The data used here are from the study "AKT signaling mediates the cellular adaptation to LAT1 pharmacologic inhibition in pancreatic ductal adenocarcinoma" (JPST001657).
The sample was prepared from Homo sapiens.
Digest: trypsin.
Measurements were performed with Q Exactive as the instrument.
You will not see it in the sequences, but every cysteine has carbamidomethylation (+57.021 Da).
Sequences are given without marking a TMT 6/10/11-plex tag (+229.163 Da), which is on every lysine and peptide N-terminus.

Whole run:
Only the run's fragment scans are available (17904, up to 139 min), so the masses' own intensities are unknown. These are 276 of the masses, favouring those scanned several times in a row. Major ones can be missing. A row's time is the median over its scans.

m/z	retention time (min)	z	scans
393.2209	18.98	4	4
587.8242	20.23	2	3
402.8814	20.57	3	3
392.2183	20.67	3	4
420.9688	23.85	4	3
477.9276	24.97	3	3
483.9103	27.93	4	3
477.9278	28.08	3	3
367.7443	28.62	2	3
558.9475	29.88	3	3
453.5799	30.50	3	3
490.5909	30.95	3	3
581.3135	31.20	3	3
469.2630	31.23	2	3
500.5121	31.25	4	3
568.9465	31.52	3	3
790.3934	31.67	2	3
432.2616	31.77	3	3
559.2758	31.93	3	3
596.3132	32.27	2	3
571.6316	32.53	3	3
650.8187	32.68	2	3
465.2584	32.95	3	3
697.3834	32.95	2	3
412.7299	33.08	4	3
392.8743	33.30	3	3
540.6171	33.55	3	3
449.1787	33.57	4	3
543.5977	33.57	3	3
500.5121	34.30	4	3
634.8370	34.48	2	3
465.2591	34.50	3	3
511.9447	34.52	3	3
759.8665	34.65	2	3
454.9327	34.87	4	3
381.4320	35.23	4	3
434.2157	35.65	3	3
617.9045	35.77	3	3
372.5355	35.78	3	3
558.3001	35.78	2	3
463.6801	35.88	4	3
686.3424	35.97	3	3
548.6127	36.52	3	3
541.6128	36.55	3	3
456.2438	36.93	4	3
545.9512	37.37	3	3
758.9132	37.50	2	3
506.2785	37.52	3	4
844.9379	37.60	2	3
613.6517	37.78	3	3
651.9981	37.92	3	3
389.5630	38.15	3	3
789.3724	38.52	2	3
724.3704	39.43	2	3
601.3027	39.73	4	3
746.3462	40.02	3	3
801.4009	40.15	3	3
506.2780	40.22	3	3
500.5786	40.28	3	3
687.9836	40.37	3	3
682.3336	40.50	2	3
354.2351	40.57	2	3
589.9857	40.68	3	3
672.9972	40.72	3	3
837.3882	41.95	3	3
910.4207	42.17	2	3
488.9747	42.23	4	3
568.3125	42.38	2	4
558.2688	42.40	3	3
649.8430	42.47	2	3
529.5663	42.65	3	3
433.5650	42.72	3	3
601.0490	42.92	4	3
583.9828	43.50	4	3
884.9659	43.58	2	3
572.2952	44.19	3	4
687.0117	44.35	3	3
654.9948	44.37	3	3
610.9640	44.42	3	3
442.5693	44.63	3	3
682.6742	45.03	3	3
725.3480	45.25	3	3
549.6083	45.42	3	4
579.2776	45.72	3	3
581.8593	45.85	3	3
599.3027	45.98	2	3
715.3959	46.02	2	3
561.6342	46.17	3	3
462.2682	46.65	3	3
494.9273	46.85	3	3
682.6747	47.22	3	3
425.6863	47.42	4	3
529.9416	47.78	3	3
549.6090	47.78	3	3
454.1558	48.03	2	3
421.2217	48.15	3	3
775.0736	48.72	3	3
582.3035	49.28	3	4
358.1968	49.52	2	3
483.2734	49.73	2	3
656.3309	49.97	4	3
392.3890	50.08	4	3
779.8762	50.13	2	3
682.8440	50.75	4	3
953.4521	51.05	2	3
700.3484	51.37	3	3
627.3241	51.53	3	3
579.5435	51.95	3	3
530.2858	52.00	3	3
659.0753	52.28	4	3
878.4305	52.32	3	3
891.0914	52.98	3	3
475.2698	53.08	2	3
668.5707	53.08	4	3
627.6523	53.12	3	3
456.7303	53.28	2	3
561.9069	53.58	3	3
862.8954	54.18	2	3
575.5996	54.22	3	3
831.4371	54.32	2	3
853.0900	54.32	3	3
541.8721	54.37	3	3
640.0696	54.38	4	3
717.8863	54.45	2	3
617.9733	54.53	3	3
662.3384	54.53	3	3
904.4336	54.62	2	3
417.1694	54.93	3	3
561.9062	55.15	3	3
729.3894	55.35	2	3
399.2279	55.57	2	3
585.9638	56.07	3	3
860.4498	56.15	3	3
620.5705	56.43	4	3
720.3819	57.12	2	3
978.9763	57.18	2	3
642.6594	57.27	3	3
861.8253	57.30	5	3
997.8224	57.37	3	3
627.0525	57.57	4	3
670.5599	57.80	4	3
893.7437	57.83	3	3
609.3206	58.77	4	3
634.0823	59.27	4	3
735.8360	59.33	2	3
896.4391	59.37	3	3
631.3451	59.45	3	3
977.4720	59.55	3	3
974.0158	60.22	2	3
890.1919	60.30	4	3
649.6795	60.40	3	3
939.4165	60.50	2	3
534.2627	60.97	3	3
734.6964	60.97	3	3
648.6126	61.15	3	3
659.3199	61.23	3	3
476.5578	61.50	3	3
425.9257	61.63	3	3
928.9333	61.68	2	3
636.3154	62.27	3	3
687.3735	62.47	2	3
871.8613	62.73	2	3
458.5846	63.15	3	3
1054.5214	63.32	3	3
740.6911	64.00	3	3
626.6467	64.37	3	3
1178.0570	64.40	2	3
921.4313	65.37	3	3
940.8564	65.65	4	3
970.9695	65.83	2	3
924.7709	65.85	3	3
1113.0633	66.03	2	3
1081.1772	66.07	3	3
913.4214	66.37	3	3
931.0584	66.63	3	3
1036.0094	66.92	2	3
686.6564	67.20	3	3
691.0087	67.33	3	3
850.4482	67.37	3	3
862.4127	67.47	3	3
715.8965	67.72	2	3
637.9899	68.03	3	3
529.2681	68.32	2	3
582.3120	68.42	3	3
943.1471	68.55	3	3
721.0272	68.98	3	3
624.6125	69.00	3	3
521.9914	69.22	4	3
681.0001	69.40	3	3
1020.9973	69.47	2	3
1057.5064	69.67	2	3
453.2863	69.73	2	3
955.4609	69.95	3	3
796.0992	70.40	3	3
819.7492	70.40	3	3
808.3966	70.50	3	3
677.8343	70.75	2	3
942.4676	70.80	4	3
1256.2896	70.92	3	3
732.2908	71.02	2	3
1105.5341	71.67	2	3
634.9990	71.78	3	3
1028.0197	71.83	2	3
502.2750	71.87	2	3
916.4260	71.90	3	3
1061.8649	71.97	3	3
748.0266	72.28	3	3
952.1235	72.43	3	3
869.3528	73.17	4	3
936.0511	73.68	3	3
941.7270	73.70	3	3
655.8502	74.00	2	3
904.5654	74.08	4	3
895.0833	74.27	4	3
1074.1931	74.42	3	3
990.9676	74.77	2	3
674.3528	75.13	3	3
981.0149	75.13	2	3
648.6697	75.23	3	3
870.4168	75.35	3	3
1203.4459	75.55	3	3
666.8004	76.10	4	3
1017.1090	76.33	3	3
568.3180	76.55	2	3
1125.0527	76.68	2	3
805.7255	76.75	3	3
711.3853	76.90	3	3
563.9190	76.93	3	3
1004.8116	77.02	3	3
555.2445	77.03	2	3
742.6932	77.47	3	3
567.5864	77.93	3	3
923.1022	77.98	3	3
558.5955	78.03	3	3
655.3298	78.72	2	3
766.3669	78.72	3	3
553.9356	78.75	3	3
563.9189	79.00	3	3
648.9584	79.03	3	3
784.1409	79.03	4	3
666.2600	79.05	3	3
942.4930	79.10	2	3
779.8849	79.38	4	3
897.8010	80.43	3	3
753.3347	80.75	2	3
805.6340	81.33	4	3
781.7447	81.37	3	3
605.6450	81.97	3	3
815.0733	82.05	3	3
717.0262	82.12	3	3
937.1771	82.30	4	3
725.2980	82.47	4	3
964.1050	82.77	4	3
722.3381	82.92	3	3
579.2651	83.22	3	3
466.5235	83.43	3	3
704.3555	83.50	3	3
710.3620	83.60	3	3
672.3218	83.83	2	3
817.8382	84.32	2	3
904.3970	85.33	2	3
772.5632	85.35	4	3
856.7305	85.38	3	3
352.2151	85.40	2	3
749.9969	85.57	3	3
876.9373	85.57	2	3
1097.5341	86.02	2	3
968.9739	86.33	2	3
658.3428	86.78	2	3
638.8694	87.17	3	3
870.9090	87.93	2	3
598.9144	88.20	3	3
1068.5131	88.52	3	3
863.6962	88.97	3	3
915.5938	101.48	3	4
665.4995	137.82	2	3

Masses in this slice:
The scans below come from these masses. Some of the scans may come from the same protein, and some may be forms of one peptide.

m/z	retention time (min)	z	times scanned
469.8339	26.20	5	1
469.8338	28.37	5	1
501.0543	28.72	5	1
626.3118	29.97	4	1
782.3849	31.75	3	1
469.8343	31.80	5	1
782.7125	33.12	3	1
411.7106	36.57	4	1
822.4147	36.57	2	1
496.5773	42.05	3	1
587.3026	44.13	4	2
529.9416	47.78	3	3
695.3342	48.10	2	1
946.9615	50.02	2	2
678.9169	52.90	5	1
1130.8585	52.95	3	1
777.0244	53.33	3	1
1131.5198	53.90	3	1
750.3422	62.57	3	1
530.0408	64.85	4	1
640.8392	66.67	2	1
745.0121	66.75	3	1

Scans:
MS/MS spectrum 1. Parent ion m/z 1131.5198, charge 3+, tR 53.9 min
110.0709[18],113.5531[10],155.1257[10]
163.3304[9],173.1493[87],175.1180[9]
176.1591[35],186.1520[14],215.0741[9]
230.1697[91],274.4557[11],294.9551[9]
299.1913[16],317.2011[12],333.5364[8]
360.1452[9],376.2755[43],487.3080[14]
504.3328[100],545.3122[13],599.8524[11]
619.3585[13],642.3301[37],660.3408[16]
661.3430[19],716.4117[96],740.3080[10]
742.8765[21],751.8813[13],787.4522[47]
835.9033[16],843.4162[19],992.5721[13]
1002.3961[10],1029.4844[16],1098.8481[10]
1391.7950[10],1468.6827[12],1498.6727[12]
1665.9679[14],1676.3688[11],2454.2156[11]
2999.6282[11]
Fragment matches: immonium H = 110.0709, tag ion = 230.1697, b1 = 317.2011, y1 = 376.2755, y2-17 = 487.3080, y2 = 504.3328, b3 = 545.3122, y3 = 619.3585, b4-18 = 642.3301, b4 = 660.3408, b4 iso1 = 661.3430, y4 = 716.4117, b11-18(2+) = 742.8765, b11(2+) = 751.8813, y5 = 787.4522, b13-17(2+) = 835.9033
Candidate sequences:
* SVEDVRPHHTDANNQS[Phospho]ACFEAPDQK via the M+2 peak, 0.40
* SVEDVRPHHT[Phospho]DANNQSACFEAPDQK via the M+2 peak, 0.15
* SVEDVRPHHTDANN[Deamidated]QS[Phospho]ACFEAPDQK via the M+1 peak, 0.10
* SVEDVRPHHTDAN[Deamidated]NQS[Phospho]ACFEAPDQK via the M+1 peak, 0.10
* anything else, 0.25
Protein: Protein PRRC2C (PRRC2C, Q9Y520), if the peptide is right

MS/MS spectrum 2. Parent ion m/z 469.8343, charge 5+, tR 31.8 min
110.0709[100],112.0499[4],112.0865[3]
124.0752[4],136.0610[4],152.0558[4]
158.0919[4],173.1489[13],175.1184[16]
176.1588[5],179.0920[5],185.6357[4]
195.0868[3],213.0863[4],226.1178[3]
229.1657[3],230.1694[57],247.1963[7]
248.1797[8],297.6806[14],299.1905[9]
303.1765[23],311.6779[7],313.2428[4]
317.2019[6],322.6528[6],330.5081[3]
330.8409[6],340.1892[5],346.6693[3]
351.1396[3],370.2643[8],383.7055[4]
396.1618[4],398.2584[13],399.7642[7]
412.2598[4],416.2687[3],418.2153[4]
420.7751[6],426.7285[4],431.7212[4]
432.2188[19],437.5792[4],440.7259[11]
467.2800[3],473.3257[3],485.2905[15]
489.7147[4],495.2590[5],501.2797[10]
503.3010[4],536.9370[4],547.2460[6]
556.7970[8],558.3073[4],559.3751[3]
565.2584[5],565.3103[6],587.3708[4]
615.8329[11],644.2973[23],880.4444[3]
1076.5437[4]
Fragment matches: immonium H = 110.0709, immonium R-17 = 112.0865, y1-17 = 158.0919, y1 = 175.1184, internal HG = 195.0868, internal PD = 213.0863, tag ion = 230.1694, y2 = 303.1765, b4-98(2+) = 311.6779, b1 = 317.2019, y5(2+) = 322.6528, b5-98(2+) = 340.1892, b6-98(2+) = 383.7055, internal HGSN = 396.1618, b2-18 = 398.2584, b2 = 416.2687, y3 = 432.2188, b7-98(2+) = 440.7259, b3-98 = 485.2905, b7(2+) = 489.7147, y6(2+) = 501.2797, y4 = 547.2460, y7-17(2+) = 556.7970, b3-18 = 565.2584, y7(2+) = 565.3103, internal TQK = 587.3708, y8(2+) = 615.8329, y5 = 644.2973, b7-98 = 880.4444
Candidate sequences:
* SVS[Phospho]HGSNHTQKPDEQR, 0.75
* S[Phospho]VSHGSNHTQKPDEQR, 0.20
Protein: Protein PRRC2C (PRRC2C, Q9Y520)

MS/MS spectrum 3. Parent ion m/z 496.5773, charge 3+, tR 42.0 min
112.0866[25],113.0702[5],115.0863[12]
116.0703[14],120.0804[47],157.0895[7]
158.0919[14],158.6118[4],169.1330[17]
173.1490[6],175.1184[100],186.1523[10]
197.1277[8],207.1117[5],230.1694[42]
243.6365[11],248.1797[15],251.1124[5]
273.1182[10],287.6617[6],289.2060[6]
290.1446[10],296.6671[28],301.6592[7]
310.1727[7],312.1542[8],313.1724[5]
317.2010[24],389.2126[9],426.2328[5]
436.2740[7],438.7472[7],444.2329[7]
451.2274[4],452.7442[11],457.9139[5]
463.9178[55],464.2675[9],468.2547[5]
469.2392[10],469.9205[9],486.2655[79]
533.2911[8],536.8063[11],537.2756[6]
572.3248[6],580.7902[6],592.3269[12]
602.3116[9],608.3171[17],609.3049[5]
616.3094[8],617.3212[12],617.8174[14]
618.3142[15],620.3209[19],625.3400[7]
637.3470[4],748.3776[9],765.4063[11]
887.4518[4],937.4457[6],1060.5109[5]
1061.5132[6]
Fragment matches: immonium R-17 = 112.0866, immonium F = 120.0804, y1-17 = 158.0919, internal PV-28 = 169.1330, y1 = 175.1184, internal PV = 197.1277, tag ion = 230.1694, y4(2+) = 243.6365, y2-17 = 273.1182, a1 = 289.2060, y2 = 290.1446, internal PVD = 312.1542, y5-17(2+) = 313.1724, b1 = 317.2010, y3 = 389.2126, a2 = 436.2740, b6-98(2+) = 452.7442, parent-98(3+) = 463.9178, b2 = 464.2675, y4-18 = 468.2547, y4-17 = 469.2392, y4 = 486.2655, b3-98 = 533.2911, y9-98(2+) = 537.2756, b9-98(2+) = 608.3171, b4-98 = 620.3209, y5-17 = 625.3400, b5-98 = 748.3776
Candidate sequences:
* SFS[Phospho]SQRPVDR, 0.60
* SFSS[Phospho]QRPVDR, 0.35
Protein: Protein PRRC2C (PRRC2C, Q9Y520)

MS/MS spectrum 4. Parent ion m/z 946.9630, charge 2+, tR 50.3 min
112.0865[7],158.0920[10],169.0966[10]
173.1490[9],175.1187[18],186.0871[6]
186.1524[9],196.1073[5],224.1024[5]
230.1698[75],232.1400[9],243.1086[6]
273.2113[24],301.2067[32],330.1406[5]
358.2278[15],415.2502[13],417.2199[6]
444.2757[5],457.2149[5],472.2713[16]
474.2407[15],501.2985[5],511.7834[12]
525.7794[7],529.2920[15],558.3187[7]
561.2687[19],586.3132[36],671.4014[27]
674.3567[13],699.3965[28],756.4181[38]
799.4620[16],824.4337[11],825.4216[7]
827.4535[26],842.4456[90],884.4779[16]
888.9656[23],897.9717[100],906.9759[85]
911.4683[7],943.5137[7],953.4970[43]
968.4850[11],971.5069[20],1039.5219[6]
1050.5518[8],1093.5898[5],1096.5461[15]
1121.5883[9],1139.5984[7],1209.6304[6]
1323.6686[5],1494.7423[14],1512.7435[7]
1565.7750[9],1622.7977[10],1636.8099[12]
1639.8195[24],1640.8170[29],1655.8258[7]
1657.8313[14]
Fragment matches: immonium R-17 = 112.0865, y1-17 = 158.0920, internal PA = 169.0966, y1 = 175.1187, internal GQ = 186.0871, tag ion = 230.1698, y2 = 232.1400, internal GGQ = 243.1086, a1 = 273.2113, b1 = 301.2067, internal SGGQ = 330.1406, b2 = 358.2278, b3 = 415.2502, y4 = 417.2199, a4 = 444.2757, y5-17 = 457.2149, b4 = 472.2713, y5 = 474.2407, a5 = 501.2985, b5 = 529.2920, a6 = 558.3187, y6 = 561.2687, b6 = 586.3132, a7 = 671.4014, y7 = 674.3567, b7 = 699.3965, b8 = 756.4181, a9 = 799.4620, y9-18 = 824.4337, y9-17 = 825.4216, b9 = 827.4535, y9 = 842.4456, b10 = 884.4779, parent-98(2+) = 897.9717, y10-98 = 911.4683, b11-98 = 953.4970, y11-98 = 968.4850, y12-98 = 1039.5219, b12-98 = 1050.5518, y13-98 = 1096.5461, b13-98 = 1121.5883, y14-98 = 1209.6304, y16-98 = 1323.6686, y19-98 = 1494.7423
Candidate sequences:
* AGGGGGLGAGS[Phospho]PALSGGQGR, 0.99
Protein: Ras-related protein Rab-12 (RAB12, Q6IQ22)

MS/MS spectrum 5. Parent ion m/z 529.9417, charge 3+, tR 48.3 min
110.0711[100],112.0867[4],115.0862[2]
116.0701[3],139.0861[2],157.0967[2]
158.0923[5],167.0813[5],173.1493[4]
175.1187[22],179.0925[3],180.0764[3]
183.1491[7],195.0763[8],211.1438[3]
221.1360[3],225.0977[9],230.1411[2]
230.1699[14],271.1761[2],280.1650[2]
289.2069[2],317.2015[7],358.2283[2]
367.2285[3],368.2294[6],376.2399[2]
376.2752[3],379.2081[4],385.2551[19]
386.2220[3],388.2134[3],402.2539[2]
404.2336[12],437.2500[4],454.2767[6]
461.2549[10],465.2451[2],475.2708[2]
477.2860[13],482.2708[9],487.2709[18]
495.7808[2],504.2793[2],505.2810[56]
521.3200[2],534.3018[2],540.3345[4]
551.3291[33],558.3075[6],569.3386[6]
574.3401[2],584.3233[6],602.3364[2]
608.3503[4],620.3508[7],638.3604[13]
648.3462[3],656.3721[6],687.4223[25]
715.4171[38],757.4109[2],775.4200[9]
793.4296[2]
Fragment matches: immonium H = 110.0711, immonium R-17 = 112.0867, y1-17 = 158.0923, y1 = 175.1187, internal PL-28 = 183.1491, internal PL = 211.1438, tag ion = 230.1699, y2-17 = 271.1761, a1 = 289.2069, b1 = 317.2015, y3-17 = 368.2294, a2 = 376.2399, y3 = 385.2551, b2-18 = 386.2220, y7-98(2+) = 388.2134, b2 = 404.2336, y4-18 = 454.2767, b7-98(2+) = 461.2549, a3 = 477.2860, b3-18 = 487.2709, b3 = 505.2810, y5-18 = 551.3291, y5 = 569.3386, a4 = 574.3401, b4-18 = 584.3233, b4 = 602.3364, y6-98 = 638.3604, a5 = 687.4223, b5 = 715.4171, y7-98 = 775.4200
Candidate sequences:
* SSTPLHS[Phospho]PSPIR, 0.80
* SSTPLHSPS[Phospho]PIR, 0.15
Protein: BAG family molecular chaperone regulator 3 (BAG3, O95817)

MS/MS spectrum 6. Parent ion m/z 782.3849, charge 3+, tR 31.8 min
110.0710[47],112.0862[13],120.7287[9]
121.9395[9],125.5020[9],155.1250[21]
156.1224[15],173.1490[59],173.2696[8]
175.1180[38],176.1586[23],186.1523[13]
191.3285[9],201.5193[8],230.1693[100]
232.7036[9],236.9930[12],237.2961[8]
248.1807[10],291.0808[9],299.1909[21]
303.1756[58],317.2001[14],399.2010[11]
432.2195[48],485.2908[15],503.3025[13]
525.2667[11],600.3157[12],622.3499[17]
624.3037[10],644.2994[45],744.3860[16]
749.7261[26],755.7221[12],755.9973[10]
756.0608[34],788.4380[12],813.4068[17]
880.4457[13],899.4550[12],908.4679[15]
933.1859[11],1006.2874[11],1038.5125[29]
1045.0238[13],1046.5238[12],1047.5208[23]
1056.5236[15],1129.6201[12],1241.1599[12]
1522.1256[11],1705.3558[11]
Fragment matches: immonium H = 110.0710, immonium R-17 = 112.0862, y1 = 175.1180, tag ion = 230.1693, y2 = 303.1756, b1 = 317.2001, y3 = 432.2195, b3-98 = 485.2908, b4-98 = 622.3499, y5 = 644.2994, parent-98(3+) = 749.7261, y12(2+) = 813.4068, b7-98 = 880.4457, b13-98(2+) = 908.4679, y7 = 1129.6201
Candidate sequences:
* SVS[Phospho]HGSNHTQKPDEQR, 0.65
* SVSHGS[Phospho]NHTQKPDEQR, 0.15
* S[Phospho]VSHGSNHTQKPDEQR, 0.10
* SVSHGSNHT[Phospho]QKPDEQR, 0.05
Protein: Protein PRRC2C (PRRC2C, Q9Y520)

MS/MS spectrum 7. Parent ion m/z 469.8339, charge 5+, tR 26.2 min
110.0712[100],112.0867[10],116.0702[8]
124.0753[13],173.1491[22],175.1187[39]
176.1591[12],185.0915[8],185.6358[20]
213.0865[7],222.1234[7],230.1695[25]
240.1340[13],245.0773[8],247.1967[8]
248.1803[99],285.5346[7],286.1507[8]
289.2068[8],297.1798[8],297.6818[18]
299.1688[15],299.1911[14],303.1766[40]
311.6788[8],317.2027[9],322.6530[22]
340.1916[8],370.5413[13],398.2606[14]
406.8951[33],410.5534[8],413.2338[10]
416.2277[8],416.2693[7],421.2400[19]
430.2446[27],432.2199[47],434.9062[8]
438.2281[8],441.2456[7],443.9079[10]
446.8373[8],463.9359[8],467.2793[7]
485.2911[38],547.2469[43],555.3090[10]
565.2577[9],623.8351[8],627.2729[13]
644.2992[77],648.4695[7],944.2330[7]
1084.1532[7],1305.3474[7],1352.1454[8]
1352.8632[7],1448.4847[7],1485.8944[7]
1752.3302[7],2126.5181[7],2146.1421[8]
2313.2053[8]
Fragment matches: immonium H = 110.0712, immonium R-17 = 112.0867, y1 = 175.1187, internal PD-28 = 185.0915, internal PD = 213.0865, tag ion = 230.1695, internal DE = 245.0773, y2-17 = 286.1507, a1 = 289.2068, y2 = 303.1766, b4-98(2+) = 311.6788, b1 = 317.2027, y5(2+) = 322.6530, b5-98(2+) = 340.1916, b2-18 = 398.2606, b2 = 416.2693, y3 = 432.2199, b3-98 = 485.2911, y4 = 547.2469, b3-18 = 565.2577, y5-17 = 627.2729, y5 = 644.2992
Candidate sequences:
* SVS[Phospho]HGSNHTQKPDEQR, 0.80
* S[Phospho]VSHGSNHTQKPDEQR, 0.15
Protein: Protein PRRC2C (PRRC2C, Q9Y520)

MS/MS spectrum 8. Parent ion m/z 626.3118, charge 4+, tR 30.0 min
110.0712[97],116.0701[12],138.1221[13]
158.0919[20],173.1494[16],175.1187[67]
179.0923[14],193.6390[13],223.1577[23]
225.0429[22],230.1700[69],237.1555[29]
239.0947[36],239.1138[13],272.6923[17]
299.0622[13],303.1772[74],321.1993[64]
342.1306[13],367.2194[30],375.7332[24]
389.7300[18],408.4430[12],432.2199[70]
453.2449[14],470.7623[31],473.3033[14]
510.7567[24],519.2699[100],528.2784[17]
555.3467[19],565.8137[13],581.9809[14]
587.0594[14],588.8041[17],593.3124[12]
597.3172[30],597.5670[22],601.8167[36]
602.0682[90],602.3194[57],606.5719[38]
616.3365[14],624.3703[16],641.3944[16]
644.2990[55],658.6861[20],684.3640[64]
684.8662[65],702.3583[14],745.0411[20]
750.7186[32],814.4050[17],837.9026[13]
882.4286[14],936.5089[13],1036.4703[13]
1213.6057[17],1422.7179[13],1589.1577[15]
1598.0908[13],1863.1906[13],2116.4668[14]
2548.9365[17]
Fragment matches: immonium H = 110.0712, y1-17 = 158.0919, y1 = 175.1187, b1(2+) = 193.6390, tag ion = 230.1700, b2(2+) = 237.1555, y2 = 303.1772, b4-98(2+) = 321.1993, internal PDE = 342.1306, b5-98(2+) = 389.7300, y3 = 432.2199, b2 = 473.3033, b3-17 = 555.3467, b4-98 = 641.3944, y5 = 644.2990, y9(2+) = 684.3640, y9(2+) iso1 = 684.8662
Candidate sequences:
* RSVS[Phospho]HGSNHTQKPDEQR via the M+1 peak, 0.85
* anything else, 0.15
Protein: Protein PRRC2C (PRRC2C, Q9Y520)

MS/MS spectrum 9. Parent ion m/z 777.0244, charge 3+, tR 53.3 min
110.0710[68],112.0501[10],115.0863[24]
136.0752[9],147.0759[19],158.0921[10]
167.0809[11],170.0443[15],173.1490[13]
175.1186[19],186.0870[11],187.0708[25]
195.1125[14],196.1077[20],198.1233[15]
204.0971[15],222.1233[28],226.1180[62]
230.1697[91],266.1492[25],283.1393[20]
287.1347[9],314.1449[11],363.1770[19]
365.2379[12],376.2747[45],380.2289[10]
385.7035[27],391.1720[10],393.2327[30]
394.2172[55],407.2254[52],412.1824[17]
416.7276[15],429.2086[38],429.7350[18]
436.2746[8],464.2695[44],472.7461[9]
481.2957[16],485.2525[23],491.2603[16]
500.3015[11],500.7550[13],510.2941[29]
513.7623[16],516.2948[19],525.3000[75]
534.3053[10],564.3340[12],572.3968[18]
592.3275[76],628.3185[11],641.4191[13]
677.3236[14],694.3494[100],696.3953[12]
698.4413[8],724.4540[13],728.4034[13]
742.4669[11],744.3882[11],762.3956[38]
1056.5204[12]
Fragment matches: immonium H = 110.0710, immonium Y = 136.0752, y1 = 147.0759, y2-18 = 186.0870, y2-17 = 187.0708, y2 = 204.0971, tag ion = 230.1697, internal PPA = 266.1492, internal PQG = 283.1393, y3-18 = 314.1449, internal PQH = 363.1770, a1 = 365.2379, b1 = 393.2327, y4-17 = 412.1824, y4 = 429.2086, a2 = 436.2746, b2 = 464.2695, internal PPAPQ = 491.2603, a3 = 564.3340, b3 = 592.3275, internal PQHPPA = 628.3185, y7-17 = 677.3236, y7 = 694.3494, b5-98 = 762.3956, y10 = 1056.5204
Candidate sequences:
* YAQTS[Phospho]PQGMPQHPPAPQGQ, 0.80
* YAQT[Phospho]SPQGMPQHPPAPQGQ, 0.15
Protein: Far upstream element-binding protein 1 (FUBP1, Q96AE4)

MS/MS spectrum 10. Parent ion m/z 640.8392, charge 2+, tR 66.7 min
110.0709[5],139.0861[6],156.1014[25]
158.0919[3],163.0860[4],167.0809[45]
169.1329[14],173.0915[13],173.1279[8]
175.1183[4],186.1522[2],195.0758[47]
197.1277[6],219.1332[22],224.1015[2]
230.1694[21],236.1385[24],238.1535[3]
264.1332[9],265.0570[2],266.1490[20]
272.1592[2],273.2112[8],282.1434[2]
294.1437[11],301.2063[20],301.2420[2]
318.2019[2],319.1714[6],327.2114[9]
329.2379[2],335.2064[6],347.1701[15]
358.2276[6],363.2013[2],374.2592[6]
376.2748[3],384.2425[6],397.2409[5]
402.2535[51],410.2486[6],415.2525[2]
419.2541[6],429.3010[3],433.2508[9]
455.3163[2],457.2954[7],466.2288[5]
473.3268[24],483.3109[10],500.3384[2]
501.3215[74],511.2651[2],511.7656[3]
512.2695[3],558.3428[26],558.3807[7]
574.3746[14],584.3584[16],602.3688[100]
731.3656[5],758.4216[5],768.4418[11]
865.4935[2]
Fragment matches: tag ion = 230.1694, b1 = 358.2276, y1 = 376.2748, y2-18 = 455.3163, y2 = 473.3268, y3-18 = 584.3584, y3 = 602.3688
Candidate sequences:
* QS[Phospho]GPEPK, 0.85
* anything else, 0.15
Protein: Isoform 3 of Protocadherin alpha-5 (PCDHA5, Q9Y5H7-3)

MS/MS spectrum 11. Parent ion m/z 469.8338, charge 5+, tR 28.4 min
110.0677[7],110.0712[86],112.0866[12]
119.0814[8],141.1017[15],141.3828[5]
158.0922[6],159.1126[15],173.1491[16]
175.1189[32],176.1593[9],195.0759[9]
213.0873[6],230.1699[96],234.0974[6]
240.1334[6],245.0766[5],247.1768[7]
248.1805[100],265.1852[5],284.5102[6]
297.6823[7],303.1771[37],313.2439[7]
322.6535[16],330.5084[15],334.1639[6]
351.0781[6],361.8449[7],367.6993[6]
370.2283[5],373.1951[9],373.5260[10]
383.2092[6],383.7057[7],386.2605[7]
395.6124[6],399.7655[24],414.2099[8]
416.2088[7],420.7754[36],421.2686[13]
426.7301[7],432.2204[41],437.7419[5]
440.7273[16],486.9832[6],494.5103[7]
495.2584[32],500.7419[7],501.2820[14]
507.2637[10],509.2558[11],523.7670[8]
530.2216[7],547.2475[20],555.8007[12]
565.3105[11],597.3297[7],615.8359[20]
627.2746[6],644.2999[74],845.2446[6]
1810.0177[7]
Fragment matches: immonium H = 110.0712, immonium R-17 = 112.0866, y1-17 = 158.0922, y1 = 175.1189, tag ion = 230.1699, y2 = 303.1771, y5(2+) = 322.6535, b6-98(2+) = 383.7057, y3-18 = 414.2099, y3 = 432.2204, b7-98(2+) = 440.7273, y6(2+) = 501.2820, b8-98(2+) = 509.2558, y4-17 = 530.2216, y4 = 547.2475, y7(2+) = 565.3105, y8(2+) = 615.8359, y5-17 = 627.2746, y5 = 644.2999
Candidate sequences:
* S[Phospho]VSHGSNHTQKPDEQR, 0.40
* SVS[Phospho]HGSNHTQKPDEQR, 0.30
* SVSHGS[Phospho]NHTQKPDEQR, 0.25
Protein: Protein PRRC2C (PRRC2C, Q9Y520)

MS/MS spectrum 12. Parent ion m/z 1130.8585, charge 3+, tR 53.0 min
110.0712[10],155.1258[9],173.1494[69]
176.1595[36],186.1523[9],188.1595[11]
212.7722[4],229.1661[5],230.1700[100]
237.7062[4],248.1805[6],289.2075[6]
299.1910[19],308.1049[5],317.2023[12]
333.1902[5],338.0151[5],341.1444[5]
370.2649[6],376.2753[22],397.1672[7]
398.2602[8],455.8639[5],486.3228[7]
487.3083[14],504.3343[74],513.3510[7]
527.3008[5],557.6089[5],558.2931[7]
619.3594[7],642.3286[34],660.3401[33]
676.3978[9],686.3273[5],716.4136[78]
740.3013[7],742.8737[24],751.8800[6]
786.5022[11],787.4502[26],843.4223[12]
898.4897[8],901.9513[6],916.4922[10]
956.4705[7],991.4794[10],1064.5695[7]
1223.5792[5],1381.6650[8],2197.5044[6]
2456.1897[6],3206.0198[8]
Fragment matches: immonium H = 110.0712, tag ion = 230.1700, internal CF = 308.1049, internal PDQ = 341.1444, y1 = 376.2753, b1 = 397.1672, b2-98 = 398.2602, y2-18 = 486.3228, y2-17 = 487.3083, y2 = 504.3343, b3-98 = 527.3008, y3 = 619.3594, b4-98 = 642.3286, y4 = 716.4136, b4 = 740.3013, b11-98(2+) = 742.8737, y5 = 787.4502, y6-18 = 898.4897, y6 = 916.4922, b15-98(2+) = 956.4705, y8 = 1223.5792, y10 = 1381.6650
Candidate sequences:
* S[Phospho]VEDVRPHHTDANNQSACFEAPDQK, 0.99
Protein: Protein PRRC2C (PRRC2C, Q9Y520)

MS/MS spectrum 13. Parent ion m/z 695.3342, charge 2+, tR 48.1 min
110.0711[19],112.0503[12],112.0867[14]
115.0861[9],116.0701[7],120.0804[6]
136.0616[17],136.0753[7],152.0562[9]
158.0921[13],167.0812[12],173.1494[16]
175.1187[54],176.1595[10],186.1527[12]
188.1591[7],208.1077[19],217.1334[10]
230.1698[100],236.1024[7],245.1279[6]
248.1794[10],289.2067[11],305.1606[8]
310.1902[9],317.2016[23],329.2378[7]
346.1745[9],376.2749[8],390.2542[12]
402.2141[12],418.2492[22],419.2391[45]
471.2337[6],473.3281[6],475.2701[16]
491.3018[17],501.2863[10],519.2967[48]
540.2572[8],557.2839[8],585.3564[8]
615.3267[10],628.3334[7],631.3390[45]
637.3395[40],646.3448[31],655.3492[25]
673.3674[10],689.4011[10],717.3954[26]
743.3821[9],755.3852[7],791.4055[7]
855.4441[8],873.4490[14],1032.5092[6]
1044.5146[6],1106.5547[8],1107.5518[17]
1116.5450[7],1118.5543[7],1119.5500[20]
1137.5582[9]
Fragment matches: immonium R-17 = 112.0867, immonium F = 120.0804, y1-17 = 158.0921, y1 = 175.1187, tag ion = 230.1698, a1 = 289.2067, y2-17 = 305.1606, b1 = 317.2016, a2 = 390.2542, y3-17 = 402.2141, b2 = 418.2492, y3 = 419.2391, a3 = 491.3018, b3-18 = 501.2863, b3 = 519.2967, parent-98(2+) = 646.3448, a5 = 689.4011, b5 = 717.3954, b7-98 = 873.4490
Candidate sequences:
* STTPTSS[Phospho]PFR, 0.90
* STTPTS[Phospho]SPFR, 0.10
Protein: Protein PRRC2C (PRRC2C, Q9Y520)

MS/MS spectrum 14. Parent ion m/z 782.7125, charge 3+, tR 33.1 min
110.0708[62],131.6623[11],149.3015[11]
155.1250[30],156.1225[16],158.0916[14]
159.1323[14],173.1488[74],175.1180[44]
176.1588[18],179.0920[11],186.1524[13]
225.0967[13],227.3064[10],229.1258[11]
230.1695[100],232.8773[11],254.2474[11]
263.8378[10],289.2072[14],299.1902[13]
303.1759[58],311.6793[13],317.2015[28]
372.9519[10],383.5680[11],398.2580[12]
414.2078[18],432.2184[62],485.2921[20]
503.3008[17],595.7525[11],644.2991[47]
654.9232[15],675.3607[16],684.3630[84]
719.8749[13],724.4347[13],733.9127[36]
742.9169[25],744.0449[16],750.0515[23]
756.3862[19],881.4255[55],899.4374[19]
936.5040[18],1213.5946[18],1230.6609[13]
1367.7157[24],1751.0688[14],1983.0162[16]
Fragment matches: immonium H = 110.0708, y1-17 = 158.0916, y1 = 175.1180, internal SH = 225.0967, tag ion = 230.1695, a1 = 289.2072, y2 = 303.1759, b4-18(2+) = 311.6793, b1 = 317.2015, b2-18 = 398.2580, y3-18 = 414.2078, y3 = 432.2184, b3-18 = 485.2921, b3 = 503.3008, y5 = 644.2991, y9-18(2+) = 675.3607, y9(2+) = 684.3630, parent-98(3+) = 750.0515, b7-98 = 881.4255, y8 = 1230.6609, y9 = 1367.7157
Candidate sequences:
* SVSHGS[Phospho]N[Deamidated]HTQKPDEQR, 0.85
* anything else, 0.15
Protein: Protein PRRC2C (PRRC2C, Q9Y520)

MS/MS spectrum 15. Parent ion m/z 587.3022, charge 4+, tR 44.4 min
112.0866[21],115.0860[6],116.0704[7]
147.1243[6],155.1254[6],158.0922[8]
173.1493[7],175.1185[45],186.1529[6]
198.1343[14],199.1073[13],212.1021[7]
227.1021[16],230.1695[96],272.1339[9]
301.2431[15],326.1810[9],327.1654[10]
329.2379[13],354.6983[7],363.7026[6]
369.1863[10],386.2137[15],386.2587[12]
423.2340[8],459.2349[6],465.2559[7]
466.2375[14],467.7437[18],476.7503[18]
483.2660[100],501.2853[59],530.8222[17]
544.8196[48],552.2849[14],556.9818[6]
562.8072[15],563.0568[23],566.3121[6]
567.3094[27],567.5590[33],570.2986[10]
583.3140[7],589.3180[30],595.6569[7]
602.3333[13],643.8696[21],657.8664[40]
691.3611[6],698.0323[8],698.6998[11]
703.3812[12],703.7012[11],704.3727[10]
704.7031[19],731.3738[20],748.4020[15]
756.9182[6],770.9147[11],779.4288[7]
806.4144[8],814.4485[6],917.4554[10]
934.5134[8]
Fragment matches: immonium R-17 = 112.0866, y1-17 = 158.0922, y1 = 175.1185, internal PE-28 = 199.1073, internal PN = 212.1021, internal PE = 227.1021, tag ion = 230.1695, y2-17 = 272.1339, a1 = 301.2431, b1 = 329.2379, y6-98(2+) = 354.6983, y3-17 = 369.1863, y3 = 386.2137, b2 = 386.2587, y4-18 = 465.2559, y4-17 = 466.2375, y8-98(2+) = 467.7437, y4 = 483.2660, b3 = 501.2853, b6(2+) = 544.8196, y5-98 = 552.2849, parent-98(4+) = 562.8072, parent-98(4+) iso1 = 563.0568, b11(3+) = 566.3121, b4 = 602.3333, b8(2+) = 657.8664, a5 = 703.3812, b5 = 731.3738, b10(2+) = 770.9147
Candidate sequences:
* VGDTEKPEPERS[Phospho]PPNR, 0.99
Protein: Splicing factor C9orf78 (C9orf78, Q9NZ63)

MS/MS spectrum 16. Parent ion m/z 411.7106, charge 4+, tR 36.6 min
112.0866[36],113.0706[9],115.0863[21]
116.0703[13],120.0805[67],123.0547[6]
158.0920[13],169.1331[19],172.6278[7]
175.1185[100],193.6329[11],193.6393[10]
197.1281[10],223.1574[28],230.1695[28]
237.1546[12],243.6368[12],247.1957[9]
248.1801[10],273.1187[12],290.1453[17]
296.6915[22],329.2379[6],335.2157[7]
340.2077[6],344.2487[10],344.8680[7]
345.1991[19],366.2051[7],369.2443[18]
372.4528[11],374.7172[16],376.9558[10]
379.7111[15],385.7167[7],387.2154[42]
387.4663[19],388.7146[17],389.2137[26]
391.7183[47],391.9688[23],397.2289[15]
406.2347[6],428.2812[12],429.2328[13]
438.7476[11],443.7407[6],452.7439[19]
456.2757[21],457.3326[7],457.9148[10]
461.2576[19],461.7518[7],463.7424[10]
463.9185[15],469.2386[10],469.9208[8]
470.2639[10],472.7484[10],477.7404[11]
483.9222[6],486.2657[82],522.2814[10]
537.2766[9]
Fragment matches: immonium R-17 = 112.0866, immonium F = 120.0805, y1-17 = 158.0920, internal PV-28 = 169.1331, y1 = 175.1185, b1(2+) = 193.6393, internal PV = 197.1281, tag ion = 230.1695, b2(2+) = 237.1546, y4(2+) = 243.6368, y2-17 = 273.1187, y2 = 290.1453, b4-98(2+) = 345.1991, y6(2+) = 385.7167, parent-98(4+) = 387.2154, parent-98(4+) iso1 = 387.4663, b5-98(2+) = 388.7146, y3 = 389.2137, y7(2+) = 429.2328, b6-98(2+) = 452.7439, b2-17 = 456.2757, y8-98(2+) = 463.7424, y4-17 = 469.2386, y4 = 486.2657, y9-98(2+) = 537.2766
Candidate sequences:
* RSFS[Phospho]SQRPVDR, 0.85
* RSFSS[Phospho]QRPVDR, 0.10
Protein: Protein PRRC2C (PRRC2C, Q9Y520)

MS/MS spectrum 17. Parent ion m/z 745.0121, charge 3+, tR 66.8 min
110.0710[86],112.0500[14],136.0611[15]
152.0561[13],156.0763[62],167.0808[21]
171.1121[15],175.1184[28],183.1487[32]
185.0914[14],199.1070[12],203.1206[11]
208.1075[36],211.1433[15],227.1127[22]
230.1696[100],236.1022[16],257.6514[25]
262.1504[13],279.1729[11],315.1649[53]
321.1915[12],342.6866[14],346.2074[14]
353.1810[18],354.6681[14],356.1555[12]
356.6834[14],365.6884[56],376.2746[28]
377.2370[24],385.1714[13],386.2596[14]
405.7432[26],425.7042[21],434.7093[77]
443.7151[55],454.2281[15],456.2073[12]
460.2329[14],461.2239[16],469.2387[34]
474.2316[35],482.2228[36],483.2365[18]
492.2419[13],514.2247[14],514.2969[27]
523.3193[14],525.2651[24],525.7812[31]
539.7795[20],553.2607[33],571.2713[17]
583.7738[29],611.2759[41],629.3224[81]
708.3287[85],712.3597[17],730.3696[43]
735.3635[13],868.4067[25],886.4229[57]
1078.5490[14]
Fragment matches: immonium H = 110.0710, y1 = 156.0763, internal PS-18 = 167.0808, internal TP-28 = 171.1121, internal PL-28 = 183.1487, internal PS = 185.0914, internal TP = 199.1070, internal PL = 211.1433, y2 = 227.1127, tag ion = 230.1696, b2(2+) = 257.6514, b3(2+) = 315.1649, internal PPSA = 353.1810, y7(2+) = 354.6681, y3 = 356.1555, b4-18(2+) = 356.6834, b4(2+) = 365.6884, b1 = 377.2370, internal PSAE = 385.1714, b6-98(2+) = 443.7151, internal PSAEA = 456.2073, internal PPSAE = 482.2228, b7-98(2+) = 492.2419, y5 = 514.2247, b2 = 514.2969, internal PPSAEA = 553.2607, y6 = 611.2759, b3 = 629.3224, y7 = 708.3287, b4 = 730.3696, b6-98 = 886.4229
Candidate sequences:
* FHDTSS[Phospho]PLMVTPPSAEAH, 0.85
* FHDTS[Phospho]SPLMVTPPSAEAH, 0.10
Protein: Epidermal growth factor receptor substrate 15-like 1 (EPS15L1, Q9UBC2)

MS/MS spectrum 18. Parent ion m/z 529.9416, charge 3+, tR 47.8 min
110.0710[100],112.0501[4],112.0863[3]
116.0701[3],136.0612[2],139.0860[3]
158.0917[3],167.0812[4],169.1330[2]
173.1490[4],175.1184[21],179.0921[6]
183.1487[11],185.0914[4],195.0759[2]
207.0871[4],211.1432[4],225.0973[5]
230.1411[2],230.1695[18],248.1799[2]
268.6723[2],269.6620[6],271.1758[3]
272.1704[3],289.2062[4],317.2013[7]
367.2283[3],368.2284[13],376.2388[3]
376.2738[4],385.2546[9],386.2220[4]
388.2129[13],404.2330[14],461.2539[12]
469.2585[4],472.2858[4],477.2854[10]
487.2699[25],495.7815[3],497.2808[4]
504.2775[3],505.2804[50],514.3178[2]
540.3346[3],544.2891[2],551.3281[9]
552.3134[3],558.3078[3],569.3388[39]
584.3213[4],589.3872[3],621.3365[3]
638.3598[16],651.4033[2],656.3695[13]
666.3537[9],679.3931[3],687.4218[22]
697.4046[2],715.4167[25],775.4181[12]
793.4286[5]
Fragment matches: immonium H = 110.0710, immonium R-17 = 112.0863, y1-17 = 158.0917, internal PS-18 = 167.0812, y1 = 175.1184, internal PL-28 = 183.1487, internal PS = 185.0914, internal PL = 211.1432, tag ion = 230.1695, y2-17 = 271.1758, a1 = 289.2062, b1 = 317.2013, y3-17 = 368.2284, a2 = 376.2388, y3 = 385.2546, b2-18 = 386.2220, y7-98(2+) = 388.2129, b2 = 404.2330, b7-98(2+) = 461.2539, y4 = 472.2858, a3 = 477.2854, b3-18 = 487.2699, parent-98(3+) = 497.2808, b3 = 505.2804, y5-18 = 551.3281, y5-17 = 552.3134, y5 = 569.3388, b4-18 = 584.3213, y6-98 = 638.3598, a5 = 687.4218, b5-18 = 697.4046, b5 = 715.4167, y7-98 = 775.4181
Candidate sequences:
* SSTPLHS[Phospho]PSPIR, 0.99
Protein: BAG family molecular chaperone regulator 3 (BAG3, O95817)

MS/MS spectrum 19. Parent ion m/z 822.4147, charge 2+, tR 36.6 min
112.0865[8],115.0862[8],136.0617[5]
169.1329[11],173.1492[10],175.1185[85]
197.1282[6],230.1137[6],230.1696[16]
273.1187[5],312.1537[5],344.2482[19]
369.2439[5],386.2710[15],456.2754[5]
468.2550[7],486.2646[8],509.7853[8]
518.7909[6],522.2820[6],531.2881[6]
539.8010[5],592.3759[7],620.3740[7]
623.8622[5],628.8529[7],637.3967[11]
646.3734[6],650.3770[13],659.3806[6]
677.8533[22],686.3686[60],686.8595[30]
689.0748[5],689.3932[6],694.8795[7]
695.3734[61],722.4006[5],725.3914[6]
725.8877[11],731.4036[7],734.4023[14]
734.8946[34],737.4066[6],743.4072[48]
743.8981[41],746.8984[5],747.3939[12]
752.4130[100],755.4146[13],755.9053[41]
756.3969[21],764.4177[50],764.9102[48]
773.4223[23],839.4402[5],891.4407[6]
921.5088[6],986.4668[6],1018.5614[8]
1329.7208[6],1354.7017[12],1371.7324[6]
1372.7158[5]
Fragment matches: immonium R-17 = 112.0865, y1 = 175.1185, tag ion = 230.1696, y2-17 = 273.1187, internal PVD = 312.1537, b1 = 386.2710, b2-17 = 456.2754, y4-18 = 468.2550, y4 = 486.2646, a3 = 592.3759, b3 = 620.3740, b9-98(2+) = 628.8529, b9(2+) = 677.8533, b10-98(2+) = 686.3686, b4-18 = 689.3932, y6-18 = 752.4130, parent-98(2+) = 773.4223, y7-98 = 839.4402, b9 = 1354.7017, b10-98 = 1371.7324
Candidate sequences:
* RSFSS[Phospho]QRPVDR, 0.60
* RSFS[Phospho]SQRPVDR, 0.35
Protein: Protein PRRC2C (PRRC2C, Q9Y520)

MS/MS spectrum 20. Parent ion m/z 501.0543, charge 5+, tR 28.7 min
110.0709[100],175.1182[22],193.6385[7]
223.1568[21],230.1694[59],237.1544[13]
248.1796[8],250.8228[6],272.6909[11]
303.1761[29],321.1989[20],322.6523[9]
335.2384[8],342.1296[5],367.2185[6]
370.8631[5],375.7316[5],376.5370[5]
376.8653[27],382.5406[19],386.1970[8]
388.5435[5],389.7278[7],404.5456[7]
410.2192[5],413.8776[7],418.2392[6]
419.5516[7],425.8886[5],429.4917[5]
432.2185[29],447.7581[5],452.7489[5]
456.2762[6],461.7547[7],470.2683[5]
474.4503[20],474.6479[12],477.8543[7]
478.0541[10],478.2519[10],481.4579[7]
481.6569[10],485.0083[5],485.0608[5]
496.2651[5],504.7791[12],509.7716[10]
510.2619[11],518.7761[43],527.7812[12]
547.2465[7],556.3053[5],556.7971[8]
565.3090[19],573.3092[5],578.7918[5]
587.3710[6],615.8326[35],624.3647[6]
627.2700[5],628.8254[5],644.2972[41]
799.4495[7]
Relative to scan 14, this peptide measures about 155.12 Da heavier. The peaks in common include that scan's y1, y2, y3 and y5.
Fragment matches: immonium H = 110.0709, y1 = 175.1182, b1(2+) = 193.6385, tag ion = 230.1694, b2(2+) = 237.1544, y2 = 303.1761, b4-98(2+) = 321.1989, y5(2+) = 322.6523, internal PDE = 342.1296, b5-98(2+) = 389.7278, b6-98(2+) = 418.2392, y3 = 432.2185, b2-17 = 456.2762, b7-98(2+) = 461.7547, parent-98(5+) = 481.4579, parent-98(5+) iso1 = 481.6569, b8-98(2+) = 518.7761, y4 = 547.2465, y7-18(2+) = 556.3053, y7-17(2+) = 556.7971, y7(2+) = 565.3090, internal TQK = 587.3710, y8(2+) = 615.8326, y5-17 = 627.2700, y5 = 644.2972
Candidate sequences:
* RSVS[Phospho]HGSNHTQKPDEQR, 0.95
Protein: Protein PRRC2C (PRRC2C, Q9Y520)

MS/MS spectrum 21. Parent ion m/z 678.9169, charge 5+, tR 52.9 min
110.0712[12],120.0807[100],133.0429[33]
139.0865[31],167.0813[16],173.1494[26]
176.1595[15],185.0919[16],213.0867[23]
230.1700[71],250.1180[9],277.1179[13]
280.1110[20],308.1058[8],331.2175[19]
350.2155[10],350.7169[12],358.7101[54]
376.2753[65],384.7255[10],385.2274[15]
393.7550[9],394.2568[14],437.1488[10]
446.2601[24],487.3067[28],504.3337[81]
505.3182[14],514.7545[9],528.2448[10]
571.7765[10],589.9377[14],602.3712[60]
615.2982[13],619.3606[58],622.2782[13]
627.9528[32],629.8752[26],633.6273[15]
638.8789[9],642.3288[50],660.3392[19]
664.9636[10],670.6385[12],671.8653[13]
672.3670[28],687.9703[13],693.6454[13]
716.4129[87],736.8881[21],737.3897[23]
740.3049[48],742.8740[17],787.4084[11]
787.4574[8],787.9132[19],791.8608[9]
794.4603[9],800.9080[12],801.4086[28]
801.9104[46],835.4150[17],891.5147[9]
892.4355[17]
Same neutral mass as scan 12, in a different charge state and at about the same time. The peaks in common include that scan's b4, y1, y2, y3, y4 and y5.
Fragment matches: immonium H = 110.0712, immonium F = 120.0807, immonium C(cam) = 133.0429, internal PD-28 = 185.0919, internal PD = 213.0867, tag ion = 230.1700, internal FE = 277.1179, internal CF-28 = 280.1110, internal CF = 308.1058, y4(2+) = 358.7101, y1 = 376.2753, y5-18(2+) = 385.2274, internal CFE = 437.1488, y2-17 = 487.3067, y2 = 504.3337, b11(3+) = 528.2448, b13(3+) = 589.9377, b8(2+) = 615.2982, y3 = 619.3606, b14(3+) = 627.9528, b4-98 = 642.3288, b15(3+) = 670.6385, y4 = 716.4129, b4 = 740.3049, b11-98(2+) = 742.8740, y5 = 787.4574, b11(2+) = 791.8608, b13-98(2+) = 835.4150, b14-98(2+) = 892.4355
Candidate sequences:
* S[Phospho]VEDVRPHHTDANNQSACFEAPDQK, 0.90
Protein: Protein PRRC2C (PRRC2C, Q9Y520)

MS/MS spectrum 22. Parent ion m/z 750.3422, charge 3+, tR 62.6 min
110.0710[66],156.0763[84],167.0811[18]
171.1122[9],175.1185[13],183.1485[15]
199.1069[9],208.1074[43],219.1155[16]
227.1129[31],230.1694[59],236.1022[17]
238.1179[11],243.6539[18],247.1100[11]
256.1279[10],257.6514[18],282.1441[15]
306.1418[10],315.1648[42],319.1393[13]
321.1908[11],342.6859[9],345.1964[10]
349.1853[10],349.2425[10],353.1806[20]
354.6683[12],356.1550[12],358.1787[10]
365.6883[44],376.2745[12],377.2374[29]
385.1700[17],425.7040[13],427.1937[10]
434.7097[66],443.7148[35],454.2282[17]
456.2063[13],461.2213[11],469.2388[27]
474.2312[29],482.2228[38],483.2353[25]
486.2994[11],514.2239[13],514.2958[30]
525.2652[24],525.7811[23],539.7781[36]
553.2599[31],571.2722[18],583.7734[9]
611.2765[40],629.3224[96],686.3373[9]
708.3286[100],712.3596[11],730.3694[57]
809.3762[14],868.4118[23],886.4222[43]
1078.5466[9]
Relative to scan 17, this peptide measures about 15.99 Da heavier. Shared peaks include scan 17's b4(2+), y1, y2, y3, y5, y6, y7 and y7(2+).
Fragment matches: immonium H = 110.0710, y1 = 156.0763, internal TP-28 = 171.1122, internal TP = 199.1069, internal M[Oxidation]V-28 = 219.1155, y2 = 227.1129, tag ion = 230.1694, internal PSA-18 = 238.1179, internal M[Oxidation]V = 247.1100, internal PSA = 256.1279, b2(2+) = 257.6514, internal PPS = 282.1441, y6(2+) = 306.1418, b3(2+) = 315.1648, a1 = 349.2425, internal PPSA = 353.1806, y7(2+) = 354.6683, y3 = 356.1550, internal PLM[Oxidation] = 358.1787, b4(2+) = 365.6883, b1 = 377.2374, internal PSAE = 385.1700, y4 = 427.1937, b6-98(2+) = 443.7148, internal PSAEA = 456.2063, internal PPSAE = 482.2228, a2 = 486.2994, y5 = 514.2239, b2 = 514.2958, internal PPSAEA = 553.2599, y6 = 611.2765, b3 = 629.3224, y7 = 708.3286, b4-18 = 712.3596, b4 = 730.3694, y8 = 809.3762, b6-98 = 886.4222
Candidate sequences:
* FHDTSS[Phospho]PLM[Oxidation]VTPPSAEAH, 0.85
* FHDTS[Phospho]SPLM[Oxidation]VTPPSAEAH, 0.15
Protein: Epidermal growth factor receptor substrate 15-like 1 (EPS15L1, Q9UBC2)

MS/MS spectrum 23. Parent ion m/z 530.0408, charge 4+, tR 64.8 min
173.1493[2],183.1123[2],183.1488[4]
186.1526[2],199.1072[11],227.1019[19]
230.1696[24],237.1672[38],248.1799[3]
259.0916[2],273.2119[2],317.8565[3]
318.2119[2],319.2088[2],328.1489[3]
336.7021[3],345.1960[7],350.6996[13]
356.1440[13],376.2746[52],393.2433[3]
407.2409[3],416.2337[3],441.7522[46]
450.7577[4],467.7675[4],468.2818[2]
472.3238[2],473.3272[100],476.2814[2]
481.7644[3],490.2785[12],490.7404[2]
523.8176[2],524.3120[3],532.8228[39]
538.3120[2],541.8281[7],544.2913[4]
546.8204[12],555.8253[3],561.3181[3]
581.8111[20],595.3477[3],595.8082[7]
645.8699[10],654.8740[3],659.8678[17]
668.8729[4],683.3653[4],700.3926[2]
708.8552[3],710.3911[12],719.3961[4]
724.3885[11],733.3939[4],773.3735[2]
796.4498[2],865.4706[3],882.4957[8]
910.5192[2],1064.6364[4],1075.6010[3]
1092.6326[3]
Fragment matches: internal PE-28 = 199.1072, internal PE = 227.1019, tag ion = 230.1696, y2(2+) = 237.1672, internal EE = 259.0916, b1 = 345.1960, b4(2+) = 350.6996, internal PEE = 356.1440, y1 = 376.2746, b5(2+) = 407.2409, b2 = 416.2337, b6-98(2+) = 441.7522, y2 = 473.3272, b7-98(2+) = 490.2785, b6(2+) = 490.7404, b3 = 544.2913, b8-98(2+) = 546.8204, b9-98(2+) = 595.3477, b8(2+) = 595.8082, b10-98(2+) = 659.8678, b4-17 = 683.3653, b4 = 700.3926, b10(2+) = 708.8552, b11-98(2+) = 724.3885, b11(2+) = 773.3735, b5-17 = 796.4498, b6-98 = 882.4957, b8-98 = 1092.6326
Candidate sequences:
* DAQRLS[Phospho]PIPEEVPK, 0.99
Protein: Remodeling and spacing factor 1 (RSF1, Q96T23)

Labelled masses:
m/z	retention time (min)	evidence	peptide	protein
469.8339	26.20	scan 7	SVS[Phospho]HGSNHTQKPDEQR (site uncertain)	PRRC2C
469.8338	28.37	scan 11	S[Phospho]VSHGSNHTQKPDEQR (site uncertain)	PRRC2C
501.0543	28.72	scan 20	RSVS[Phospho]HGSNHTQKPDEQR	PRRC2C
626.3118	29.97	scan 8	RSVS[Phospho]HGSNHTQKPDEQR via the M+1 peak	PRRC2C
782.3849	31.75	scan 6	SVS[Phospho]HGSNHTQKPDEQR (site uncertain)	PRRC2C
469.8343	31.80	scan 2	SVS[Phospho]HGSNHTQKPDEQR (site uncertain)	PRRC2C
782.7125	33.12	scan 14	SVSHGS[Phospho]N[Deamidated]HTQKPDEQR	PRRC2C
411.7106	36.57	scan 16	RSFS[Phospho]SQRPVDR (site uncertain)	PRRC2C
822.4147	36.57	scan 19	RSFSS[Phospho]QRPVDR (site uncertain)	PRRC2C
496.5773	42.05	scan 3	SFS[Phospho]SQRPVDR (site uncertain)	PRRC2C
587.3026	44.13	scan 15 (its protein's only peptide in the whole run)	VGDTEKPEPERS[Phospho]PPNR	C9orf78 (rests on one peptide)
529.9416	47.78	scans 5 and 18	SSTPLHS[Phospho]PSPIR	BAG3
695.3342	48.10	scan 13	STTPTSS[Phospho]PFR (site uncertain)	PRRC2C
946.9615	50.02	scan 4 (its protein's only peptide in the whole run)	AGGGGGLGAGS[Phospho]PALSGGQGR	RAB12 (rests on one peptide)
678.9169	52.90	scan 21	S[Phospho]VEDVRPHHTDANNQSACFEAPDQK	PRRC2C
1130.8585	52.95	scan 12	S[Phospho]VEDVRPHHTDANNQSACFEAPDQK	PRRC2C
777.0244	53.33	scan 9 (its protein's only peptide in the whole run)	YAQTS[Phospho]PQGMPQHPPAPQGQ (site uncertain)	FUBP1 (rests on one peptide)
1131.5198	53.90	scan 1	SVEDVRPHHTDANNQS[Phospho]ACFEAPDQK via the M+2 peak (only a guess)	PRRC2C, if the peptide is right
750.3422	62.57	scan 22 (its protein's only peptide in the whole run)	FHDTSS[Phospho]PLM[Oxidation]VTPPSAEAH (site uncertain)	EPS15L1 (rests on one peptide)
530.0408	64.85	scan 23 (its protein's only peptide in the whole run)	DAQRLS[Phospho]PIPEEVPK	RSF1 (rests on one peptide)
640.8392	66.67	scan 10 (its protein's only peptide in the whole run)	QS[Phospho]GPEPK	PCDHA5 (rests on one peptide)
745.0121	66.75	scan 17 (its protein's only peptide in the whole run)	FHDTSS[Phospho]PLMVTPPSAEAH (site uncertain)	EPS15L1 (rests on one peptide)

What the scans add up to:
- Scans 2, 3, 6, 7, 8, 11, 12, 13, 14, 16, 19, 20 and 21: 6 peptides of Protein PRRC2C (PRRC2C, Q9Y520). These scans cover residues 878-902, 923-939, 1541-1551 and 2680-2689 of its 2896 residues. Scan 1 may belong here too.